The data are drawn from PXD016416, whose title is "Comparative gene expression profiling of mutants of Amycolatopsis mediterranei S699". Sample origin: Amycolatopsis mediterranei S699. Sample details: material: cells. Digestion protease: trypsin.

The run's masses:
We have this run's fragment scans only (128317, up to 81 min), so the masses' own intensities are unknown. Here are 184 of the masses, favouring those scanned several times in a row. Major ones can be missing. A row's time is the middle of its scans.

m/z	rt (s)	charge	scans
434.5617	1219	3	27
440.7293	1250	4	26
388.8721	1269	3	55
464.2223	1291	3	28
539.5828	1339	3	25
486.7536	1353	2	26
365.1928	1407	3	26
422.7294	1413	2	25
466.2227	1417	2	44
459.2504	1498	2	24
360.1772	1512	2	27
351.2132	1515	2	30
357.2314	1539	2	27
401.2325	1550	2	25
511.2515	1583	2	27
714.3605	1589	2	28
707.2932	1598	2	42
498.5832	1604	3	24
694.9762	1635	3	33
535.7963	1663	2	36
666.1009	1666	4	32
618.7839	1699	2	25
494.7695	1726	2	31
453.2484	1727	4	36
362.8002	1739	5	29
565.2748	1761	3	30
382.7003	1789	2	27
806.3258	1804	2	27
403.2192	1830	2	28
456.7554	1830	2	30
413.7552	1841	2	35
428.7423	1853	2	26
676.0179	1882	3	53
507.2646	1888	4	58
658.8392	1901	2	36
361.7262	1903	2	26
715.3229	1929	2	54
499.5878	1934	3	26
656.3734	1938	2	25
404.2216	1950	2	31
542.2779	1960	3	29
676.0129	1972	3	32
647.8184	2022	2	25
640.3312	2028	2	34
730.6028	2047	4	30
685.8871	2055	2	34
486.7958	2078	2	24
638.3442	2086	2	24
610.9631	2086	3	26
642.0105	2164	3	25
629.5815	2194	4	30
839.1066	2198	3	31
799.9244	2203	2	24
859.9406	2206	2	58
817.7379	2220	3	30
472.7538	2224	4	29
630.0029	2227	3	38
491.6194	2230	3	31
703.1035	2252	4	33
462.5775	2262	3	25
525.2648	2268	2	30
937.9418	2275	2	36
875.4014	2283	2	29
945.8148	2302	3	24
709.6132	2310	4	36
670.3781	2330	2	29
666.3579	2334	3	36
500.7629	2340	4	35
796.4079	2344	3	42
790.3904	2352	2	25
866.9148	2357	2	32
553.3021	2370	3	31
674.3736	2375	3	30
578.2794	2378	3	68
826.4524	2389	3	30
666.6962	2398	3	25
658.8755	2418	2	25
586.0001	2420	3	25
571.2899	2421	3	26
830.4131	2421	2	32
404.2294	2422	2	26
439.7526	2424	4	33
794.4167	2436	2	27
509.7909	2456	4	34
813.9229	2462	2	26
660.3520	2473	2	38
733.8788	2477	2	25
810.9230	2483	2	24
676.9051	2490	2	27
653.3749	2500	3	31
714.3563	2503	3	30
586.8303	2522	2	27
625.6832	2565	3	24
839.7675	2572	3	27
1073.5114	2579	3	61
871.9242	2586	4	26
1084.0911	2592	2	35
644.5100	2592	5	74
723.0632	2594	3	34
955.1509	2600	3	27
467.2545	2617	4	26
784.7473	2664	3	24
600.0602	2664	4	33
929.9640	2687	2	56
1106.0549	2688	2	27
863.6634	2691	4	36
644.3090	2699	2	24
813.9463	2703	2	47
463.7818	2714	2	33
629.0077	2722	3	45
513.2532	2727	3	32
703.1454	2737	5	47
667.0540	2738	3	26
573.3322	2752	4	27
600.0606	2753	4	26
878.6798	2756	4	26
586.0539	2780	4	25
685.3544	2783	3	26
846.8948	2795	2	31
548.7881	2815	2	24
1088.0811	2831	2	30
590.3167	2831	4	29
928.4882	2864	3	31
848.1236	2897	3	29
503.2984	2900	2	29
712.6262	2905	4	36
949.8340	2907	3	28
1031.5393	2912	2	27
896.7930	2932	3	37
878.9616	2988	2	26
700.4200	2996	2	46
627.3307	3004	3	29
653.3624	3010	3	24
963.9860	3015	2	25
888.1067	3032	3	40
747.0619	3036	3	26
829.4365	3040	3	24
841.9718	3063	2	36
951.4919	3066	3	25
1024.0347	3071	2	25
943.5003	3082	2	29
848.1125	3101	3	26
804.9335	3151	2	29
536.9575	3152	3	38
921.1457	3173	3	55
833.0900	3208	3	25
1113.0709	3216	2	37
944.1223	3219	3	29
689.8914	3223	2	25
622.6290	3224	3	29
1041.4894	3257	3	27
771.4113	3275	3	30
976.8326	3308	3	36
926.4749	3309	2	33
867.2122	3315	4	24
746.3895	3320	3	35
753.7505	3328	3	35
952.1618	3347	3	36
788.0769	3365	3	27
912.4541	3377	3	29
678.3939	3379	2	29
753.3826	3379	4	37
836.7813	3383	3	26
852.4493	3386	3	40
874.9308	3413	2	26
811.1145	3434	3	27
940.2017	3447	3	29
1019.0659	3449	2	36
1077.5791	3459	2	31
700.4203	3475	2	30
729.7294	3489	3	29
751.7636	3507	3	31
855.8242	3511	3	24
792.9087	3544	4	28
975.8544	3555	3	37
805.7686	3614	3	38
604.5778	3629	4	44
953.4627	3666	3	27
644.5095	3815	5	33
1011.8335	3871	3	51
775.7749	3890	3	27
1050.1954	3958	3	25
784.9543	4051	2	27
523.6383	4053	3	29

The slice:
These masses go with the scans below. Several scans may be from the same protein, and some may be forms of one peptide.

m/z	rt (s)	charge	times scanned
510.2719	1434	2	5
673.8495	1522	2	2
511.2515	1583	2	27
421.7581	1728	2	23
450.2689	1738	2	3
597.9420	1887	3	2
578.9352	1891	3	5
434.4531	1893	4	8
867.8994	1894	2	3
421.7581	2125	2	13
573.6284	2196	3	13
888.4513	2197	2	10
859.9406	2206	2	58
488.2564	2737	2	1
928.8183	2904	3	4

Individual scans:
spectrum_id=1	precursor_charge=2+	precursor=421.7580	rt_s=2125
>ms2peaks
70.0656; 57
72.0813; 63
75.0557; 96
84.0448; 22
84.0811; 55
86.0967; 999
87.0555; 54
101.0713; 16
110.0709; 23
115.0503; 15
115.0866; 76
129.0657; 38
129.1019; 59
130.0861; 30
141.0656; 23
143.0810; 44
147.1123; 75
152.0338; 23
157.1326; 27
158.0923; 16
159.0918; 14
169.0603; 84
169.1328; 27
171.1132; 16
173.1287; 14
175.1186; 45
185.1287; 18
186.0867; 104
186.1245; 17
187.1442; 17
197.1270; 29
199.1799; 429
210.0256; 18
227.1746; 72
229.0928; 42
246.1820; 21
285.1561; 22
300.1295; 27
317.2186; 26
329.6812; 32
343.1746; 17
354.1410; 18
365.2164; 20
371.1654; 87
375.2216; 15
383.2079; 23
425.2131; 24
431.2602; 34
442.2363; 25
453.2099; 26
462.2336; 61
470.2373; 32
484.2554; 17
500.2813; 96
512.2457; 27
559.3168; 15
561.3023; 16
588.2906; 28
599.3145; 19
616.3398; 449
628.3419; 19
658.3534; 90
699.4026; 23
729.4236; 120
What each peak is:
  147.1123 y1
  246.1820 y2
  317.2186 y3
  431.2602 y4
  559.3168 y5
  616.3398 y6
  729.4236 y7
  365.2164 y7^2
  227.1746 b2
  129.1019 y1-H2O
  130.0861 y1-NH3
  599.3145 y6-NH3
  199.1799 a2
  158.0923 internal-GQ-CO
  171.1132 internal-LG
  186.0867 internal-GQ
  285.1561 internal-NAV
  300.1295 internal-GQN
  371.1654 internal-GQNA
  72.0813 immonium V
  84.0448 immonium Q-NH3
  84.0811 immonium K-NH3
  86.0967 immonium L/I
  87.0555 immonium N
  101.0713 immonium Q
Sequences that fit:
* LLGQNAVK (confidence 0.99)

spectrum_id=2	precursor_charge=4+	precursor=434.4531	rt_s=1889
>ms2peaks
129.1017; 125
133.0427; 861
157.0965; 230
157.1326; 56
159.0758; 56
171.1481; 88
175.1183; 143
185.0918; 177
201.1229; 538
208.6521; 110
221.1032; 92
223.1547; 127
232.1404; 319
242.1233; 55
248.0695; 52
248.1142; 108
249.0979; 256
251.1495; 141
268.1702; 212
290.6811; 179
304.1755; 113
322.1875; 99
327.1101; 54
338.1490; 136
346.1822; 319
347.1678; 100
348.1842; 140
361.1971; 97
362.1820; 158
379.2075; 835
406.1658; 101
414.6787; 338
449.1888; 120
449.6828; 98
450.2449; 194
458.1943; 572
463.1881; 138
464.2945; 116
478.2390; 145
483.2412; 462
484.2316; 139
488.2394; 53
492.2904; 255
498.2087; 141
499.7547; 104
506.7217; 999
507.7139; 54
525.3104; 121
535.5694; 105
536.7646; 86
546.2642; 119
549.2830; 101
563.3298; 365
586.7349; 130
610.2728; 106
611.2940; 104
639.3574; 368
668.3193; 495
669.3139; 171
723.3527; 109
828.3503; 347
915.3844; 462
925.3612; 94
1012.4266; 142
What each peak is:
  175.1183 y1
  232.1404 y2
  346.1822 y3
  483.2412 y4
  242.1233 y4^2
  611.2940 y5
  668.3193 y6
  828.3503 y7
  414.6787 y7^2
  915.3844 y8
  458.1943 y8^2
  1012.4266 y9
  506.7217 y9^2
  338.1490 y9^3
  586.7349 y10^2
  379.2075 b3
  492.2904 b4
  563.3298 b5
  723.3527 b6
  362.1820 b6^2
  406.1658 y7-NH3^2
  449.1888 y8-H2O^2
  449.6828 y8-NH3^2
  498.2087 y9-NH3^2
  361.1971 b3-H2O
  464.2945 a4
  157.0965 internal-PS-CO
  185.0918 internal-PS
  223.1547 internal-HI-CO
  248.0695 internal-SC[+57.0215]
  251.1495 internal-HI
  322.1875 internal-HIA
  450.2449 internal-QHIA
  133.0427 immonium C(cam)
Sequences that fit:
* LQHIAC[+57.0215]PSC[+57.0215]GQHNGR (confidence 0.99)

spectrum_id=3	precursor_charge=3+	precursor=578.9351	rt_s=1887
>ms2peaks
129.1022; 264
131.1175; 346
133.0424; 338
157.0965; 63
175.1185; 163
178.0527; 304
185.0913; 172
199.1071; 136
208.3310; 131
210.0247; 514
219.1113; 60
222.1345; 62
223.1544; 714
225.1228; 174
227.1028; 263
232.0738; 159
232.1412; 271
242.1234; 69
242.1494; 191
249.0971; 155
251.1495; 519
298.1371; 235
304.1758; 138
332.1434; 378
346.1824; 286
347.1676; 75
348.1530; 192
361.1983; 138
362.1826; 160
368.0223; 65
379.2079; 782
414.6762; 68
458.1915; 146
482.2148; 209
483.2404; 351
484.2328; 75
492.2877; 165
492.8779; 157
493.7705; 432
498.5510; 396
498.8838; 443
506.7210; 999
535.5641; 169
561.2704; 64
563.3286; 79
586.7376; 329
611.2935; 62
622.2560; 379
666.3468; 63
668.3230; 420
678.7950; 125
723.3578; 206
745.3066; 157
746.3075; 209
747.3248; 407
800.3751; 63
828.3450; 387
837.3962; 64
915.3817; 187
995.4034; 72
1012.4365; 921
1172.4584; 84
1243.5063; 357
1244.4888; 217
Same neutral mass as scan 2, at another charge and at about the same time. Shared peaks include that scan's y6, y7, y7^2, y8, y8^2, y9, y9^2 and y10^2.
What each peak is:
  175.1185 y1
  232.1412 y2
  346.1824 y3
  483.2404 y4
  242.1234 y4^2
  611.2935 y5
  668.3230 y6
  828.3450 y7
  414.6762 y7^2
  915.3817 y8
  458.1915 y8^2
  1012.4365 y9
  506.7210 y9^2
  1172.4584 y10
  586.7376 y10^2
  1243.5063 y11
  622.2560 y11^2
  678.7950 y12^2
  747.3248 y13^2
  498.5510 y13^3
  242.1494 b2
  379.2079 b3
  492.2877 b4
  563.3286 b5
  723.3578 b6
  362.1826 b6^2
  995.4034 y9-NH3
  225.1228 b2-NH3
  361.1983 b3-H2O
  157.0965 internal-PS-CO
  185.0913 internal-PS
  223.1544 internal-HI-CO
  232.0738 internal-AC[+57.0215]
  251.1495 internal-HI
  482.2148 internal-HIAC[+57.0215]
  133.0424 immonium C(cam)
  498.8838 y13^3 iso1
Sequences that fit:
* LQHIAC[+57.0215]PSC[+57.0215]GQHNGR (confidence 0.99)

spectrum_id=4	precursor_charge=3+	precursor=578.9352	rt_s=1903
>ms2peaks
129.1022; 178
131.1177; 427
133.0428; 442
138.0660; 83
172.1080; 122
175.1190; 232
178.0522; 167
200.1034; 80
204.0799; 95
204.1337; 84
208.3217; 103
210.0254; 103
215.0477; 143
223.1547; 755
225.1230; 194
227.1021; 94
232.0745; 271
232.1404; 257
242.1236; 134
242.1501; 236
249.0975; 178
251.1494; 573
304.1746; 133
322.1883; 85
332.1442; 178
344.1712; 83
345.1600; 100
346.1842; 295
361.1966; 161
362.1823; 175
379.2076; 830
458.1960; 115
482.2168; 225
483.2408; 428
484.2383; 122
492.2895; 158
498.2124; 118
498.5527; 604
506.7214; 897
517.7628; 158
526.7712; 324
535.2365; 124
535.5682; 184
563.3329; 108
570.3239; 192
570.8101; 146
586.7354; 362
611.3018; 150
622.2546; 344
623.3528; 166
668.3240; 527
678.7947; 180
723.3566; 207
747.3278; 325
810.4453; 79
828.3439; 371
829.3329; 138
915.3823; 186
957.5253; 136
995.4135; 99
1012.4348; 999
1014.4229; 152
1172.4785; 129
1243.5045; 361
Same precursor as scan 3 and at about the same time. Recurring here: scan 3's y9^2, y10, y10^2, y11, y11^2, y12^2, y13^2 and y13^3.
What each peak is:
  175.1190 y1
  232.1404 y2
  346.1842 y3
  483.2408 y4
  242.1236 y4^2
  611.3018 y5
  668.3240 y6
  828.3439 y7
  915.3823 y8
  458.1960 y8^2
  1012.4348 y9
  506.7214 y9^2
  1172.4785 y10
  586.7354 y10^2
  1243.5045 y11
  622.2546 y11^2
  678.7947 y12^2
  747.3278 y13^2
  498.5527 y13^3
  242.1501 b2
  379.2076 b3
  492.2895 b4
  563.3329 b5
  723.3566 b6
  362.1823 b6^2
  995.4135 y9-NH3
  498.2124 y9-NH3^2
  225.1230 b2-NH3
  361.1966 b3-H2O
  204.0799 internal-AC[+57.0215]-CO
  223.1547 internal-HI-CO
  232.0745 internal-AC[+57.0215]
  251.1494 internal-HI
  322.1883 internal-HIA
  345.1600 internal-IAC[+57.0215]
  482.2168 internal-HIAC[+57.0215]
  133.0428 immonium C(cam)
Sequences that fit:
* LQHIAC[+57.0215]PSC[+57.0215]GQHNGR (confidence 0.99)

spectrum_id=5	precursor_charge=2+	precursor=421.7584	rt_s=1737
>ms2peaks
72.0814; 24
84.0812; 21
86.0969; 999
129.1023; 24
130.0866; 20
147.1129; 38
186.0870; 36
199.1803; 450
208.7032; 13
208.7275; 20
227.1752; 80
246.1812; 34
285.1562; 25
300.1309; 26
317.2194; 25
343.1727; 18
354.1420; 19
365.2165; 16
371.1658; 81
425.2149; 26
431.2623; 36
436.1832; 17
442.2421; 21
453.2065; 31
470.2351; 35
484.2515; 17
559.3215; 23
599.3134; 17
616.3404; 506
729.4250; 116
Same precursor as scan 1, but 6 min earlier. The peaks in common include scan 1's y1, y2, y3, y4, y5, y6, y7 and y7^2.
What each peak is:
  147.1129 y1
  246.1812 y2
  317.2194 y3
  431.2623 y4
  559.3215 y5
  616.3404 y6
  729.4250 y7
  365.2165 y7^2
  227.1752 b2
  129.1023 y1-H2O
  130.0866 y1-NH3
  599.3134 y6-NH3
  199.1803 a2
  186.0870 internal-GQ
  285.1562 internal-NAV
  300.1309 internal-GQN
  371.1658 internal-GQNA
  72.0814 immonium V
  84.0812 immonium K-NH3
  86.0969 immonium L/I
Sequences that fit:
* LLGQNAVK (confidence 0.99)

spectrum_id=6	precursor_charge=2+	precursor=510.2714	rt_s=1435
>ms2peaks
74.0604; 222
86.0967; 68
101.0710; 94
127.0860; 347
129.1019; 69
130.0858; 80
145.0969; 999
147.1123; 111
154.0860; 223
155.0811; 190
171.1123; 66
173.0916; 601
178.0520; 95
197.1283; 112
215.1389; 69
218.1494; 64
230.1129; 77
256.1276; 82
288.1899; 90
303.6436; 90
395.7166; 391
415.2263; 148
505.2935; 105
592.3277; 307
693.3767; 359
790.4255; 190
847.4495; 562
What each peak is:
  147.1123 y1
  218.1494 y2
  505.2935 y5
  592.3277 y6
  693.3767 y7
  790.4255 y8
  395.7166 y8^2
  847.4495 y9
  173.0916 b2
  230.1129 b3
  129.1019 y1-H2O
  130.0858 y1-NH3
  415.2263 y9-H2O^2
  155.0811 b2-H2O
  74.0604 a1
  145.0969 a2
  256.1276 internal-GPT
  86.0967 immonium L/I
Sequences that fit:
* TAGPTSSSLAK (confidence 0.99)

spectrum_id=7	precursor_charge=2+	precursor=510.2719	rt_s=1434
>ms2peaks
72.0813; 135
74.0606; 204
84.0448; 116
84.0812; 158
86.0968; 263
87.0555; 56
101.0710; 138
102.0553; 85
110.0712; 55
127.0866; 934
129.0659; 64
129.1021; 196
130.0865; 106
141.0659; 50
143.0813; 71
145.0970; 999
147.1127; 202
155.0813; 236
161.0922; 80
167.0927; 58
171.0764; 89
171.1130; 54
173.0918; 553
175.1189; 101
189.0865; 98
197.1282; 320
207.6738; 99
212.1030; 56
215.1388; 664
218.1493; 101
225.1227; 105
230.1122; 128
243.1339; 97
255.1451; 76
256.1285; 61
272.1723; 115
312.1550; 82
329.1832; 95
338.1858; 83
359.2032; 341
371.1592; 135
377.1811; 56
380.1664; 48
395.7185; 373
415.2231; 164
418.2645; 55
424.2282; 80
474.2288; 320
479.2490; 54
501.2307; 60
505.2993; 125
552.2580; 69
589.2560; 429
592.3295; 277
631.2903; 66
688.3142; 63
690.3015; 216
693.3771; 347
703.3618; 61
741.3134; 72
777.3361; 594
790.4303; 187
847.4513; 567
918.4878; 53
Same precursor as scan 6 and at about the same time. Recurring here: that scan's y1, y2, y5, y6, y7, y8, y8^2 and y9.
What each peak is:
  147.1127 y1
  218.1493 y2
  418.2645 y4
  505.2993 y5
  592.3295 y6
  693.3771 y7
  790.4303 y8
  395.7185 y8^2
  847.4513 y9
  424.2282 y9^2
  918.4878 y10
  173.0918 b2
  230.1122 b3
  129.1021 y1-H2O
  130.0865 y1-NH3
  338.1858 y7-H2O^2
  415.2231 y9-H2O^2
  155.0813 b2-H2O
  212.1030 b3-H2O
  74.0606 a1
  145.0970 a2
  101.0710 internal-AG-CO
  129.0659 internal-AG
  161.0922 internal-TS-CO
  171.0764 internal-TS-H2O
  189.0865 internal-TS
  256.1285 internal-GPT
  84.0812 immonium K-NH3
  86.0968 immonium L/I
Sequences that fit:
* TAGPTSSSLAK (confidence 0.99)

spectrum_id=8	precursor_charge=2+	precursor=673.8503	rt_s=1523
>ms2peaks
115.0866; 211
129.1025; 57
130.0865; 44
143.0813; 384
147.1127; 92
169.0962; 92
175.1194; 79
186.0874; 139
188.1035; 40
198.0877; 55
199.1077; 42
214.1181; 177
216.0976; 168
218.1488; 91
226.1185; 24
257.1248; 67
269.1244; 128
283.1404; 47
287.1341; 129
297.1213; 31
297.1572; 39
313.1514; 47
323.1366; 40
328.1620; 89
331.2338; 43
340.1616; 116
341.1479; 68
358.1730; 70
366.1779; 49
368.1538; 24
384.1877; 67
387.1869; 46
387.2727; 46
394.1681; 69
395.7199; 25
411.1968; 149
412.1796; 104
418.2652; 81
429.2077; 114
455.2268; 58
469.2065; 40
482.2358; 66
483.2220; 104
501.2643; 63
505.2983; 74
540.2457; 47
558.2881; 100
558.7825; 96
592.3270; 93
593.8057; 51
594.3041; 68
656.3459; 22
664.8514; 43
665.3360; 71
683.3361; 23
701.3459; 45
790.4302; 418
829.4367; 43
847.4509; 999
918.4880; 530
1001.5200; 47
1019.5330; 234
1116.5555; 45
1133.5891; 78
Against scan 7, this peptide measures about 327.16 Da heavier. Recurring here: that scan's y2, y4, y5, y6, y8, y8^2, y9 and y10.
What each peak is:
  147.1127 y1
  218.1488 y2
  331.2338 y3
  418.2652 y4
  505.2983 y5
  592.3270 y6
  790.4302 y8
  395.7199 y8^2
  847.4509 y9
  918.4880 y10
  1019.5330 y11
  1133.5891 y12
  143.0813 b2
  214.1181 b3
  328.1620 b4
  429.2077 b5
  129.1025 y1-H2O
  130.0865 y1-NH3
  829.4367 y9-H2O
  1001.5200 y11-H2O
  501.2643 y11-H2O^2
  1116.5555 y12-NH3
  558.2881 y12-H2O^2
  558.7825 y12-NH3^2
  593.8057 y13-H2O^2
  594.3041 y13-NH3^2
  411.1968 b5-H2O
  412.1796 b5-NH3
  482.2358 b6-H2O
  483.2220 b6-NH3
  540.2457 b7-NH3
  115.0866 a2
  665.3360 p-NH3^2
  186.0874 internal-AN
  188.1035 internal-NT-CO
  198.0877 internal-NT-H2O
  199.1077 internal-PT
  216.0976 internal-NT
  226.1185 internal-AGP
  257.1248 internal-AAN
  269.1244 internal-ANT-H2O
  287.1341 internal-ANT
  358.1730 internal-AANT
Sequences that fit:
* AAANTAGPTSSSLAK (confidence 0.99)

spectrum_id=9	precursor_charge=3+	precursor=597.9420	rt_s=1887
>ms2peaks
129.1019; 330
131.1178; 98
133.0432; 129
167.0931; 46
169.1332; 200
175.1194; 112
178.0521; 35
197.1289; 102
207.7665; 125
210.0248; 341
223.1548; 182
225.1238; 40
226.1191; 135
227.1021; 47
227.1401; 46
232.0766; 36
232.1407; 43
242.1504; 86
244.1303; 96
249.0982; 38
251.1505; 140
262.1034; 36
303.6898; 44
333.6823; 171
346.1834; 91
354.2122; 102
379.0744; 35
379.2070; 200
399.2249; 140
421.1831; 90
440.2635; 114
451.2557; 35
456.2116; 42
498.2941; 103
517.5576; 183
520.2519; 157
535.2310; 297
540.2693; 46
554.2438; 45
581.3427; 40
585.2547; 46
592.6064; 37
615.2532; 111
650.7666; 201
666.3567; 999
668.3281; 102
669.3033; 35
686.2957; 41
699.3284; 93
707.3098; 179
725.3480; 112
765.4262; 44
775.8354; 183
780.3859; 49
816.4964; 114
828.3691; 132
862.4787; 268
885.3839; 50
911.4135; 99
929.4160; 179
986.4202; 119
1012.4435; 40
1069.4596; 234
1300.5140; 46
Against scan 4, the neutral mass is about 57.02 Da heavier. The peaks in common include that scan's b2, b3, y1, y2 and y3. Shifted by that mass: scan 4's y4 to 540.2693, y5 to 668.3281, y6 to 725.3480, y7 to 885.3839, y9 to 1069.4596.
What each peak is:
  175.1194 y1
  232.1407 y2
  346.1834 y3
  540.2693 y4
  668.3281 y5
  725.3480 y6
  885.3839 y7
  1069.4596 y9
  535.2310 y9^2
  615.2532 y10^2
  1300.5140 y11
  650.7666 y11^2
  707.3098 y12^2
  775.8354 y13^2
  242.1504 b2
  379.2070 b3
  225.1238 b2-NH3
  554.2438 b10-NH3^2
  133.0432 immonium C(cam)
Sequences that fit:
* LQHIAC[+57.0215]PSC[+57.0215]GQH[+57.0215]NGR (confidence 0.90)

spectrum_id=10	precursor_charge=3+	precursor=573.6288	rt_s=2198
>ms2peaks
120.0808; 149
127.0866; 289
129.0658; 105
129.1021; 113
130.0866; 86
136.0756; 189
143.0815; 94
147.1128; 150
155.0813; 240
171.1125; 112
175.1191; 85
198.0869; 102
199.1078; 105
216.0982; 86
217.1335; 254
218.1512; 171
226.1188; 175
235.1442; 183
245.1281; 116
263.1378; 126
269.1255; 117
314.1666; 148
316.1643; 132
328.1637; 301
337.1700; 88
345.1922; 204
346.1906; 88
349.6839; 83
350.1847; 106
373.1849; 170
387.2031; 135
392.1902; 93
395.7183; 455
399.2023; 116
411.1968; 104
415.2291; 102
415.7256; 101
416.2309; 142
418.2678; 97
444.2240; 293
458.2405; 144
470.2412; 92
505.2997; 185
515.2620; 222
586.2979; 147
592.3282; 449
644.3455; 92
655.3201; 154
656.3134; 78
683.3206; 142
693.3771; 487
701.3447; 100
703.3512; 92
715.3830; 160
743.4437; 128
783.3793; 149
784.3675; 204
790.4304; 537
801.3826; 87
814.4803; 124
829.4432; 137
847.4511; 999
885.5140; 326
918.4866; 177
Compared with scan 8, the neutral mass is about 372.18 Da heavier. Shared peaks include that scan's y2, y4, y5, y6, y8, y8^2, y9 and y10. Moved by the same mass: that scan's b2 to 515.2620 (b6 here), b3 to 586.2979 (b7 here), b5 to 801.3826 (b9 here).
What each peak is:
  147.1128 y1
  218.1512 y2
  418.2678 y4
  505.2997 y5
  592.3282 y6
  693.3771 y7
  790.4304 y8
  395.7183 y8^2
  847.4511 y9
  918.4866 y10
  129.0658 b2
  226.1188 b3
  373.1849 b4
  444.2240 b5
  515.2620 b6
  586.2979 b7
  801.3826 b9
  129.1021 y1-H2O
  130.0866 y1-NH3
  387.2031 y8-NH3^2
  829.4432 y9-H2O
  683.3206 b8-NH3
  783.3793 b9-H2O
  784.3675 b9-NH3
  345.1922 a4
  416.2309 a5
  127.0866 internal-GP-CO
  143.0815 internal-AA
  155.0813 internal-GP
  171.1125 internal-PT-CO
  198.0869 internal-NT-H2O
  199.1078 internal-PT
  216.0982 internal-NT
  217.1335 internal-PF-CO
  245.1281 internal-PF
  316.1643 internal-PFA
  328.1637 internal-AAAN
  458.2405 internal-PFAAA
  120.0808 immonium F
Sequences that fit:
* AGPFAAANTAGPTSSSLAK (confidence 0.99)

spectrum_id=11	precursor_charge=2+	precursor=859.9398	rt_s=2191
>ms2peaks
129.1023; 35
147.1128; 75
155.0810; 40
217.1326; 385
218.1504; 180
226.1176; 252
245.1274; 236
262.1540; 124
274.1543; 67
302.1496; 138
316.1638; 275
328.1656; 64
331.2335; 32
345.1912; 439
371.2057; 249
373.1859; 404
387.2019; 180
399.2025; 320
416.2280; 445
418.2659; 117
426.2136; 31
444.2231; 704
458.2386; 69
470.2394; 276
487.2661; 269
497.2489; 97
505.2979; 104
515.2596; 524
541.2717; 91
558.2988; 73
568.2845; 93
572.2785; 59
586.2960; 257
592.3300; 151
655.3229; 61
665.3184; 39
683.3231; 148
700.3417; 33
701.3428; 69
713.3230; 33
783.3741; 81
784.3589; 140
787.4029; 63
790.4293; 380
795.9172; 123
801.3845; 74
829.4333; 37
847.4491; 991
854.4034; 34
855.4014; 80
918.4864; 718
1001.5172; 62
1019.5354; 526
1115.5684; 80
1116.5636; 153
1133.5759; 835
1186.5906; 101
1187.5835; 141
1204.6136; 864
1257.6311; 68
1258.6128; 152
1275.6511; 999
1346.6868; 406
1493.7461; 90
The same neutral mass as scan 10, at another charge and at about the same time. Recurring here: scan 10's y1, y2, y4, y5, y6, y8, y9 and y10.
What each peak is:
  147.1128 y1
  218.1504 y2
  331.2335 y3
  418.2659 y4
  505.2979 y5
  592.3300 y6
  790.4293 y8
  847.4491 y9
  918.4864 y10
  1019.5354 y11
  1133.5759 y12
  1204.6136 y13
  1275.6511 y14
  1346.6868 y15
  1493.7461 y16
  226.1176 b3
  373.1859 b4
  444.2231 b5
  515.2596 b6
  586.2960 b7
  700.3417 b8
  801.3845 b9
  129.1023 y1-H2O
  829.4333 y9-H2O
  1001.5172 y11-H2O
  1115.5684 y12-H2O
  1187.5835 y13-NH3
  1257.6311 y14-H2O
  426.2136 b5-H2O
  497.2489 b6-H2O
  568.2845 b7-H2O
  783.3741 b9-H2O
  784.3589 b9-NH3
  855.4014 b10-NH3
  345.1912 a4
  416.2280 a5
  487.2661 a6
  558.2988 a7
  155.0810 internal-GP
  217.1326 internal-PF-CO
  245.1274 internal-PF
  302.1496 internal-GPF
  316.1638 internal-PFA
  387.2019 internal-PFAA
  458.2386 internal-PFAAA
  572.2785 internal-PFAAAN
Sequences that fit:
* AGPFAAANTAGPTSSSLAK (confidence 0.99)

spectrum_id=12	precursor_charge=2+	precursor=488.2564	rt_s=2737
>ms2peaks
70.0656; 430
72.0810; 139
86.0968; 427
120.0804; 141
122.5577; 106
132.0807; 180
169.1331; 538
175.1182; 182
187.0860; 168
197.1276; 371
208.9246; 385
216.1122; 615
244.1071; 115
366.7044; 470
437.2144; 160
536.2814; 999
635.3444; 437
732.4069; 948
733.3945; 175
What each peak is:
  175.1182 y1
  437.2144 y3
  536.2814 y4
  635.3444 y5
  732.4069 y6
  366.7044 y6^2
  244.1071 b2
  216.1122 a2
  169.1331 internal-PV-CO
  197.1276 internal-PV
  70.0656 immonium P
  72.0810 immonium V
  120.0804 immonium F
Sequences that fit:
* GWPVVFDR (confidence 0.99)

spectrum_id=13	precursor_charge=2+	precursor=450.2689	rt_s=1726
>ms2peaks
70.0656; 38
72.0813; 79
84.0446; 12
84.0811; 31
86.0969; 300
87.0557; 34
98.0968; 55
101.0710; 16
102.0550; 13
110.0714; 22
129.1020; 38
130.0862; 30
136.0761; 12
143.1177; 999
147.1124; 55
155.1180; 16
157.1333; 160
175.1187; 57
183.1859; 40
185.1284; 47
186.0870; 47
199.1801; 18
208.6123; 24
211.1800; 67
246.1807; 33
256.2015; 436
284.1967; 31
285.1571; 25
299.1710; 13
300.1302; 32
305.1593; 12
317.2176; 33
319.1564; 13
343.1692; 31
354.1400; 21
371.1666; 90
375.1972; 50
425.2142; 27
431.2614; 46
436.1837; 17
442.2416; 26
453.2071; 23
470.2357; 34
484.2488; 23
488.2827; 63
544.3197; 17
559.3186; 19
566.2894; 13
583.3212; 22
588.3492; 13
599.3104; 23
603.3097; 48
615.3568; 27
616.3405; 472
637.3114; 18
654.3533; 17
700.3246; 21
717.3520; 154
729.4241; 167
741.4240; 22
Relative to scan 5, the neutral mass is about 57.02 Da heavier. The peaks in common include that scan's y1, y2, y3, y4, y5, y6 and y7. Shifted by that mass: that scan's b2 to 284.1967.
What each peak is:
  147.1124 y1
  246.1807 y2
  317.2176 y3
  431.2614 y4
  559.3186 y5
  616.3405 y6
  729.4241 y7
  284.1967 b2
  583.3212 b5
  654.3533 b6
  129.1020 y1-H2O
  130.0862 y1-NH3
  599.3104 y6-NH3
  566.2894 b5-NH3
  143.1177 a1
  256.2015 a2
  186.0870 internal-GQ
  285.1571 internal-NAV
  299.1710 internal-LGQ
  300.1302 internal-GQN
  371.1666 internal-GQNA
  72.0813 immonium V
  84.0446 immonium Q-NH3
  84.0811 immonium K-NH3
  86.0969 immonium L/I
  87.0557 immonium N
  101.0710 immonium Q
Sequences that fit:
* [+57.0215]-LLGQNAVK (confidence 0.85)
* something else (confidence 0.15)

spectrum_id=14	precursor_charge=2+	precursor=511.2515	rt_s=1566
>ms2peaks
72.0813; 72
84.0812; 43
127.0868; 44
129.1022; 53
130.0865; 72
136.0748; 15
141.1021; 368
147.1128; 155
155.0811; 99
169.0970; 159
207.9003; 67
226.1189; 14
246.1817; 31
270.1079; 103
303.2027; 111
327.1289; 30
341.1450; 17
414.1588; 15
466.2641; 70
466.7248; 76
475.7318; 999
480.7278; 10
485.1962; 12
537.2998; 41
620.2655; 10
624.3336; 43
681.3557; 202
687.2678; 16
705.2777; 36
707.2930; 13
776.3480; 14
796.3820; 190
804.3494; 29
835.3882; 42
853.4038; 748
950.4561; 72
What each peak is:
  147.1128 y1
  246.1817 y2
  303.2027 y3
  466.2641 y4
  537.2998 y5
  624.3336 y6
  681.3557 y7
  796.3820 y8
  853.4038 y9
  950.4561 y10
  475.7318 y10^2
  169.0970 b2
  226.1189 b3
  341.1450 b4
  485.1962 b6
  129.1022 y1-H2O
  130.0865 y1-NH3
  835.3882 y9-H2O
  466.7248 y10-H2O^2
  141.1021 a2
  127.0868 internal-PG-CO
  155.0811 internal-PG
  270.1079 internal-PGD
  327.1289 internal-PGDG
  414.1588 internal-PGDGS
  72.0813 immonium V
  84.0812 immonium K-NH3
  136.0748 immonium Y
Sequences that fit:
* APGDGSAYGVK (confidence 0.99)

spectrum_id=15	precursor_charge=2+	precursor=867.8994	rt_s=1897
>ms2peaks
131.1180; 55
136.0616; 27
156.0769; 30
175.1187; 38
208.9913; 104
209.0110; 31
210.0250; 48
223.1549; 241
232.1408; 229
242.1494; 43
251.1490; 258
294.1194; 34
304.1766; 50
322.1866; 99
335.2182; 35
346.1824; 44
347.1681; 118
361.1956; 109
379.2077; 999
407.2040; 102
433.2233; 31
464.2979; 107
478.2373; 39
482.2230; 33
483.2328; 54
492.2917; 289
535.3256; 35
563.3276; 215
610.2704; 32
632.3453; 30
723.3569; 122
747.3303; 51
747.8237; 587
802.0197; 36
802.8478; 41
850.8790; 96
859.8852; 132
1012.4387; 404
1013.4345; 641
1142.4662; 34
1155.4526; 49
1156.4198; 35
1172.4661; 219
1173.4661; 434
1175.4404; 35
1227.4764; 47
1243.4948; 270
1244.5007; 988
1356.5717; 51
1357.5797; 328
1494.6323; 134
The same neutral mass as scan 4, at another charge and at about the same time. Recurring here: scan 4's b6, y1, y2, y3, y9, y10, y11 and y13^2.
What each peak is:
  175.1187 y1
  232.1408 y2
  346.1824 y3
  1012.4387 y9
  1172.4661 y10
  1243.4948 y11
  1356.5717 y12
  747.3303 y13^2
  242.1494 b2
  379.2077 b3
  492.2917 b4
  563.3276 b5
  723.3569 b6
  1155.4526 y10-NH3
  802.8478 y14-NH3^2
  361.1956 b3-H2O
  464.2979 a4
  322.1866 internal-HIA
Sequences that fit:
* LQHIAC[+57.0215]PSC[+57.0215]GQHNGR (confidence 0.99)

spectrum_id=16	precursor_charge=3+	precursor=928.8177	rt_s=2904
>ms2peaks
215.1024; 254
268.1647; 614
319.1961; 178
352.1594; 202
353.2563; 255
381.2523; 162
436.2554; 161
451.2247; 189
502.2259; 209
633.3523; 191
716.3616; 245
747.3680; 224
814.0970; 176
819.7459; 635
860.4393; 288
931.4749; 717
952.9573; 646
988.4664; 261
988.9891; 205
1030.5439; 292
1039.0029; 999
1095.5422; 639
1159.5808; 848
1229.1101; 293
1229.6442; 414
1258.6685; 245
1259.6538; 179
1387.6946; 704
What each peak is:
  319.1961 y3
  633.3523 y7
  952.9573 y19^2
  988.4664 y20^2
  1039.0029 y21^2
  1095.5422 y22^2
  1229.1101 y25^2
  819.7459 y25^3
  215.1024 b2
  268.1647 internal-LPG
Sequences that fit:
* VDLPGILTAGAINTEAKQDEN[+0.9840]SGAVTAK (confidence 0.40)
* VDLPGILTAGAIN[+0.9840]TEAKQDENSGAVTAK (confidence 0.30)
* VDLPGILTAGAINTEAKQ[+0.9840]DENSGAVTAK (confidence 0.10)
* something else (confidence 0.20)
Same sequence; the site is what is uncertain.

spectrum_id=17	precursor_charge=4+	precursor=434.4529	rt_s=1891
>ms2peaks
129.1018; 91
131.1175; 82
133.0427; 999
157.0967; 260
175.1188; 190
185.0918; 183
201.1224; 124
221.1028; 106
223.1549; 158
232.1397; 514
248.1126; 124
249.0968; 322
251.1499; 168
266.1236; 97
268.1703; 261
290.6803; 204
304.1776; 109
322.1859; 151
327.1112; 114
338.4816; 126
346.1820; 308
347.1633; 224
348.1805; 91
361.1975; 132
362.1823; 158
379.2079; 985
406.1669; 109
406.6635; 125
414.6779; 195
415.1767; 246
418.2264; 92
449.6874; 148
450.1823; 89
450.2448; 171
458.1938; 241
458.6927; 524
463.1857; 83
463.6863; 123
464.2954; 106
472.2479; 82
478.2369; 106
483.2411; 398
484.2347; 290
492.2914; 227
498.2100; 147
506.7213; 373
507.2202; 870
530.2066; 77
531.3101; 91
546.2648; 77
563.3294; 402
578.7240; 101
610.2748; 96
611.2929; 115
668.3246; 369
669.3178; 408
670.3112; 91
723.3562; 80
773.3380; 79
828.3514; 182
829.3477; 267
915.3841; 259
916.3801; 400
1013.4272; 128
Same precursor as scan 2 and at about the same time. The peaks in common include that scan's y4, y5, y6, y7, y7^2, y8, y8^2 and y9^2.
What each peak is:
  175.1188 y1
  232.1397 y2
  346.1820 y3
  483.2411 y4
  611.2929 y5
  668.3246 y6
  828.3514 y7
  414.6779 y7^2
  915.3841 y8
  458.1938 y8^2
  506.7213 y9^2
  415.1767 y11^3
  379.2079 b3
  492.2914 b4
  563.3294 b5
  723.3562 b6
  362.1823 b6^2
  406.1669 y7-NH3^2
  498.2100 y9-NH3^2
  361.1975 b3-H2O
  464.2954 a4
  157.0967 internal-PS-CO
  185.0918 internal-PS
  223.1549 internal-HI-CO
  251.1499 internal-HI
  266.1236 internal-QH
  322.1859 internal-HIA
  450.2448 internal-QHIA
  133.0427 immonium C(cam)
Sequences that fit:
* LQHIAC[+57.0215]PSC[+57.0215]GQHNGR (confidence 0.99)

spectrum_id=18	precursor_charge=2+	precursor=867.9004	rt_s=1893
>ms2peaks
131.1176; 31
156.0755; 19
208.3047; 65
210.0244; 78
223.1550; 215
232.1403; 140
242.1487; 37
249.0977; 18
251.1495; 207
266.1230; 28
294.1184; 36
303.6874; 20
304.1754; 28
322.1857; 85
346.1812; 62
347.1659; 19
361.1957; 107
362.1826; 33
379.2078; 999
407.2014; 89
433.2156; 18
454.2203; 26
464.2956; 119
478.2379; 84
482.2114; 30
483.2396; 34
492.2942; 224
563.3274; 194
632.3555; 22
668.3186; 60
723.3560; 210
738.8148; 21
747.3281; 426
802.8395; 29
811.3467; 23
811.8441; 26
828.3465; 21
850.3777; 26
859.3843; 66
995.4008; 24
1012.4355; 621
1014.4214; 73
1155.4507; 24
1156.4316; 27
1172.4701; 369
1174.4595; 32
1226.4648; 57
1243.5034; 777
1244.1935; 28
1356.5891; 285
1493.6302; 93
Same precursor as scan 15 and at about the same time. The peaks in common include scan 15's b6, y2, y3, y9, y10, y11, y12 and y13^2.
What each peak is:
  232.1403 y2
  346.1812 y3
  483.2396 y4
  668.3186 y6
  828.3465 y7
  1012.4355 y9
  1172.4701 y10
  1243.5034 y11
  1356.5891 y12
  1493.6302 y13
  747.3281 y13^2
  811.3467 y14^2
  242.1487 b2
  379.2078 b3
  492.2942 b4
  563.3274 b5
  723.3560 b6
  454.2203 b8^2
  995.4008 y9-NH3
  1155.4507 y10-NH3
  1226.4648 y11-NH3
  738.8148 y13-NH3^2
  802.8395 y14-NH3^2
  361.1957 b3-H2O
  362.1826 b3-NH3
  464.2956 a4
  859.3843 p-NH3^2
  223.1550 internal-HI-CO
  251.1495 internal-HI
  266.1230 internal-QH
  322.1857 internal-HIA
  811.8441 y14^2 iso1
Sequences that fit:
* LQHIAC[+57.0215]PSC[+57.0215]GQHNGR (confidence 0.99)

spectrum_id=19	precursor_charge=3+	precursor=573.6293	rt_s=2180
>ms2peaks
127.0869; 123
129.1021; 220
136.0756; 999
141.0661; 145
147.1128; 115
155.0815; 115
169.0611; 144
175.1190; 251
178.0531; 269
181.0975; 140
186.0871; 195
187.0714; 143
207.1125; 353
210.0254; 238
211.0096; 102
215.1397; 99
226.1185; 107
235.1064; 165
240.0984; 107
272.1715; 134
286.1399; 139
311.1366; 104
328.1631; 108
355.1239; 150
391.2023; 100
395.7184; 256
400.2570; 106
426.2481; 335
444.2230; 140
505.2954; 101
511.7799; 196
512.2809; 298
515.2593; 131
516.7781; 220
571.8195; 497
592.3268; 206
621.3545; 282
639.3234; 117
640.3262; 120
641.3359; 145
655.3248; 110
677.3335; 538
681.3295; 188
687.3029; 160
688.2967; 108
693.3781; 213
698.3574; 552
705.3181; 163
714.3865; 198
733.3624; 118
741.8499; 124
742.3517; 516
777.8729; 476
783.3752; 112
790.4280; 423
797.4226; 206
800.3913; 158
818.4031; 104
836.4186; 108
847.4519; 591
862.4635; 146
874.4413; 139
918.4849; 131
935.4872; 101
Same neutral mass as scan 11, in a different charge state and at about the same time. The peaks in common include scan 11's b5, b6, y1, y5, y6, y8, y9 and y10.
What each peak is:
  147.1128 y1
  505.2954 y5
  592.3268 y6
  693.3781 y7
  790.4280 y8
  395.7184 y8^2
  847.4519 y9
  918.4849 y10
  226.1185 b3
  444.2230 b5
  515.2593 b6
  129.1021 y1-H2O
  400.2570 y4-H2O
  783.3752 b9-H2O
Sequences that fit:
* AGPFAAANTAGPTSSSLAK (confidence 0.99)

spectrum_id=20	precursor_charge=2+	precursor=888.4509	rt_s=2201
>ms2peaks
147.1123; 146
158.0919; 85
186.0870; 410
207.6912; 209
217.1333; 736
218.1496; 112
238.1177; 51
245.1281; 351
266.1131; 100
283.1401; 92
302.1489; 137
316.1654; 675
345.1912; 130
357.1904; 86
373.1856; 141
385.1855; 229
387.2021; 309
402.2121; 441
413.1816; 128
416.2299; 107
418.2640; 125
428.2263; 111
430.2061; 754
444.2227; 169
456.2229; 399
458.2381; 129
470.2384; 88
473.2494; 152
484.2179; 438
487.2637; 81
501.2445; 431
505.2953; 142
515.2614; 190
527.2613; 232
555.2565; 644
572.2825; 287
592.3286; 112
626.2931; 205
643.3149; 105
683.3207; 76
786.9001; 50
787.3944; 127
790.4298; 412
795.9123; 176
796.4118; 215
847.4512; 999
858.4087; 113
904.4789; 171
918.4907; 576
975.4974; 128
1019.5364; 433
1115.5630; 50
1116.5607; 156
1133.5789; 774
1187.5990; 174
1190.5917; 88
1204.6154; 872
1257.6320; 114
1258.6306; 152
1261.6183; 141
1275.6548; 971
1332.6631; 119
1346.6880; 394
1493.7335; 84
Compared with scan 19, the neutral mass is about 57.02 Da heavier. Recurring here: that scan's y1, y5, y6, y8, y9 and y10. Moved by the same mass: that scan's b3 to 283.1401, b5 to 501.2445, b6 to 572.2825.
What each peak is:
  147.1123 y1
  218.1496 y2
  418.2640 y4
  505.2953 y5
  592.3286 y6
  790.4298 y8
  847.4512 y9
  918.4907 y10
  1019.5364 y11
  1133.5789 y12
  1204.6154 y13
  1275.6548 y14
  1346.6880 y15
  795.9123 y17^2
  186.0870 b2
  283.1401 b3
  430.2061 b4
  501.2445 b5
  572.2825 b6
  643.3149 b7
  858.4087 b9
  1115.5630 y12-H2O
  1116.5607 y12-NH3
  1187.5990 y13-NH3
  1257.6320 y14-H2O
  1258.6306 y14-NH3
  786.9001 y17-H2O^2
  787.3944 y17-NH3^2
  158.0919 a2
  402.2121 a4
  473.2494 a5
  217.1333 internal-PF-CO
  245.1281 internal-PF
  302.1489 internal-GPF
  316.1654 internal-PFA
  373.1856 internal-GPFA
  387.2021 internal-PFAA
  458.2381 internal-PFAAA
  796.4118 y17^2 iso1
Sequences that fit:
* [+57.0215]-AGPFAAANTAGPTSSSLAK (confidence 0.60)
* something else (confidence 0.40)

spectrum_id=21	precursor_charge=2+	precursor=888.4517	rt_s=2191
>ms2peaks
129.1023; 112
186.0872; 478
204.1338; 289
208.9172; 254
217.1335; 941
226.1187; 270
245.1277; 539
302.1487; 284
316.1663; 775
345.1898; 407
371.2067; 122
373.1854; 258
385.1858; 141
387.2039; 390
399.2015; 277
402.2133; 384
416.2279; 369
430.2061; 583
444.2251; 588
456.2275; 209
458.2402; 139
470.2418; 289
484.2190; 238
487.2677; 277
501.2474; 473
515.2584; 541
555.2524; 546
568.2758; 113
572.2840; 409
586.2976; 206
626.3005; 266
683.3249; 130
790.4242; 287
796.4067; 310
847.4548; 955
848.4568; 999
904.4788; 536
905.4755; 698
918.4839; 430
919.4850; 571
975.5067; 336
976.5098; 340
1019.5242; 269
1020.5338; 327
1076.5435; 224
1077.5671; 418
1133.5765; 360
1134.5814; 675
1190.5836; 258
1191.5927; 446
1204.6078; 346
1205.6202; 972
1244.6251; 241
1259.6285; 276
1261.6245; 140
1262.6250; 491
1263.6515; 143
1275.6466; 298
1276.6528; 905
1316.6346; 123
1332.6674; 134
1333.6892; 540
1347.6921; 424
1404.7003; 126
What each peak is: none made
Sequences that fit: unidentified

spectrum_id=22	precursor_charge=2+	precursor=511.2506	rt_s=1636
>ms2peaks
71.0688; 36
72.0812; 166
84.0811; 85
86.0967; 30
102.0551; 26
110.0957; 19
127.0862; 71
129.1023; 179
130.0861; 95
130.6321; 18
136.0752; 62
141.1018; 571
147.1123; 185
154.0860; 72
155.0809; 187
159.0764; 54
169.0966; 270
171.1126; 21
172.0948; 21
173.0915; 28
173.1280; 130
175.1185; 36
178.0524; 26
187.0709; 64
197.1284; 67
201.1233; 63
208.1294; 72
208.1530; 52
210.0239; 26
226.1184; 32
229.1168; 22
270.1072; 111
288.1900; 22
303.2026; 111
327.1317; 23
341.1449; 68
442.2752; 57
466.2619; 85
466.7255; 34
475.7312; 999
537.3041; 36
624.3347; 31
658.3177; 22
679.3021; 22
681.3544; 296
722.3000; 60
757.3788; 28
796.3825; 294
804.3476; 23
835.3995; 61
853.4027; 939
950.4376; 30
Same precursor as scan 14. The peaks in common include scan 14's y3, y4, y5, y6, y7, y8, y9 and y10^2.
What each peak is:
  147.1123 y1
  303.2026 y3
  466.2619 y4
  537.3041 y5
  624.3347 y6
  681.3544 y7
  796.3825 y8
  853.4027 y9
  475.7312 y10^2
  169.0966 b2
  226.1184 b3
  341.1449 b4
  129.1023 y1-H2O
  130.0861 y1-NH3
  835.3995 y9-H2O
  466.7255 y10-H2O^2
  141.1018 a2
  127.0862 internal-PG-CO
  155.0809 internal-PG
  159.0764 internal-SA
  270.1072 internal-PGD
  327.1317 internal-PGDG
  72.0812 immonium V
  84.0811 immonium K-NH3
  136.0752 immonium Y
Sequences that fit:
* APGDGSAYGVK (confidence 0.99)

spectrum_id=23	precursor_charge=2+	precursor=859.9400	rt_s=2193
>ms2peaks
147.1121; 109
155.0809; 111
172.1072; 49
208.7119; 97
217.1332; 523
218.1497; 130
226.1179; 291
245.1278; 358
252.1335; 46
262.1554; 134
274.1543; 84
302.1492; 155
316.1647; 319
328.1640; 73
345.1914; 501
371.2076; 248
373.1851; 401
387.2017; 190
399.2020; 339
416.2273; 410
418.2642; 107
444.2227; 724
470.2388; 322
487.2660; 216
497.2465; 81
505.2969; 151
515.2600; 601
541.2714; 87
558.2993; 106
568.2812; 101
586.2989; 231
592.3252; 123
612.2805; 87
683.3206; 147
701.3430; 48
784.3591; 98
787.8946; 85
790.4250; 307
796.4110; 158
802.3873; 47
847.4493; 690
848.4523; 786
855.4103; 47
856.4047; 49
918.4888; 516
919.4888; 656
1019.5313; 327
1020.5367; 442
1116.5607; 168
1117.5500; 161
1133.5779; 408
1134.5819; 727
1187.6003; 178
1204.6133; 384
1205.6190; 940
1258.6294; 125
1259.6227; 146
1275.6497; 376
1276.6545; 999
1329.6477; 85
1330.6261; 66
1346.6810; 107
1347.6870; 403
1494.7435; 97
Same precursor as scan 11 and at about the same time. Recurring here: that scan's y8, y9, y10, y11, y12, y13, y14 and y15.
What each peak is:
  147.1121 y1
  218.1497 y2
  418.2642 y4
  505.2969 y5
  592.3252 y6
  790.4250 y8
  847.4493 y9
  918.4888 y10
  1019.5313 y11
  1133.5779 y12
  1204.6133 y13
  1275.6497 y14
  1346.6810 y15
  226.1179 b3
  373.1851 b4
  444.2227 b5
  515.2600 b6
  586.2989 b7
  1116.5607 y12-NH3
  1258.6294 y14-NH3
  1329.6477 y15-NH3
  497.2465 b6-H2O
  568.2812 b7-H2O
  683.3206 b8-NH3
  784.3591 b9-NH3
  345.1914 a4
  416.2273 a5
  487.2660 a6
  558.2993 a7
  155.0809 internal-GP
  217.1332 internal-PF-CO
  245.1278 internal-PF
  302.1492 internal-GPF
  316.1647 internal-PFA
  387.2017 internal-PFAA
  1259.6227 y14-NH3 iso1
Sequences that fit:
* AGPFAAANTAGPTSSSLAK (confidence 0.99)

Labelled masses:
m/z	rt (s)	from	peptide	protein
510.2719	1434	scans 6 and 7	TAGPTSSSLAK	Secreted protein (A0A9R0NRF1)
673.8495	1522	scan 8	AAANTAGPTSSSLAK	Secreted protein (A0A9R0NRF1)
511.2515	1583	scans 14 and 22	APGDGSAYGVK	Secreted protein (A0A9R0NRF1)
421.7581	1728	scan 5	LLGQNAVK	Secreted protein (A0A9R0NRF1)
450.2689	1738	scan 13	[+57.0215]-LLGQNAVK	Secreted protein (A0A9R0NRF1)
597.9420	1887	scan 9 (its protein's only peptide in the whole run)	LQHIAC[+57.0215]PSC[+57.0215]GQH[+57.0215]NGR	rpmF (rests on one peptide)
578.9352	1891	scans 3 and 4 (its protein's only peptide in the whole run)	LQHIAC[+57.0215]PSC[+57.0215]GQHNGR	rpmF (rests on one peptide)
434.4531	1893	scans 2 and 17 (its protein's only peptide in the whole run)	LQHIAC[+57.0215]PSC[+57.0215]GQHNGR	rpmF (rests on one peptide)
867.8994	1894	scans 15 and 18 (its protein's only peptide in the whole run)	LQHIAC[+57.0215]PSC[+57.0215]GQHNGR	rpmF (rests on one peptide)
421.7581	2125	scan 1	LLGQNAVK	Secreted protein (A0A9R0NRF1)
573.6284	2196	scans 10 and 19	AGPFAAANTAGPTSSSLAK	Secreted protein (A0A9R0NRF1)
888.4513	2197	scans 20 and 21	[+57.0215]-AGPFAAANTAGPTSSSLAK (uncertain)	Secreted protein (A0A9R0NRF1), if the peptide is right
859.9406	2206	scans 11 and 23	AGPFAAANTAGPTSSSLAK	Secreted protein (A0A9R0NRF1)
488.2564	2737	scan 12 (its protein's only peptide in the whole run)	GWPVVFDR	Diaminobutyrate--2-oxoglutarate transaminase (A0A9R0UDU0) (rests on one peptide)
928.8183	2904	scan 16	VDLPGILTAGAINTEAKQDEN[+0.9840]SGAVTAK (site uncertain)	Secreted protein (A0A9R0NRF1)

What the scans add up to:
- Scans 1, 5, 6, 7, 8, 10, 11, 13, 14, 16, 19, 22 and 23: 6 peptides of Secreted protein (RAM_03835, A0A9R0NRF1). These scans cover residues 30-40 and 45-99 of its 255 residues. Scan 20 may belong here too.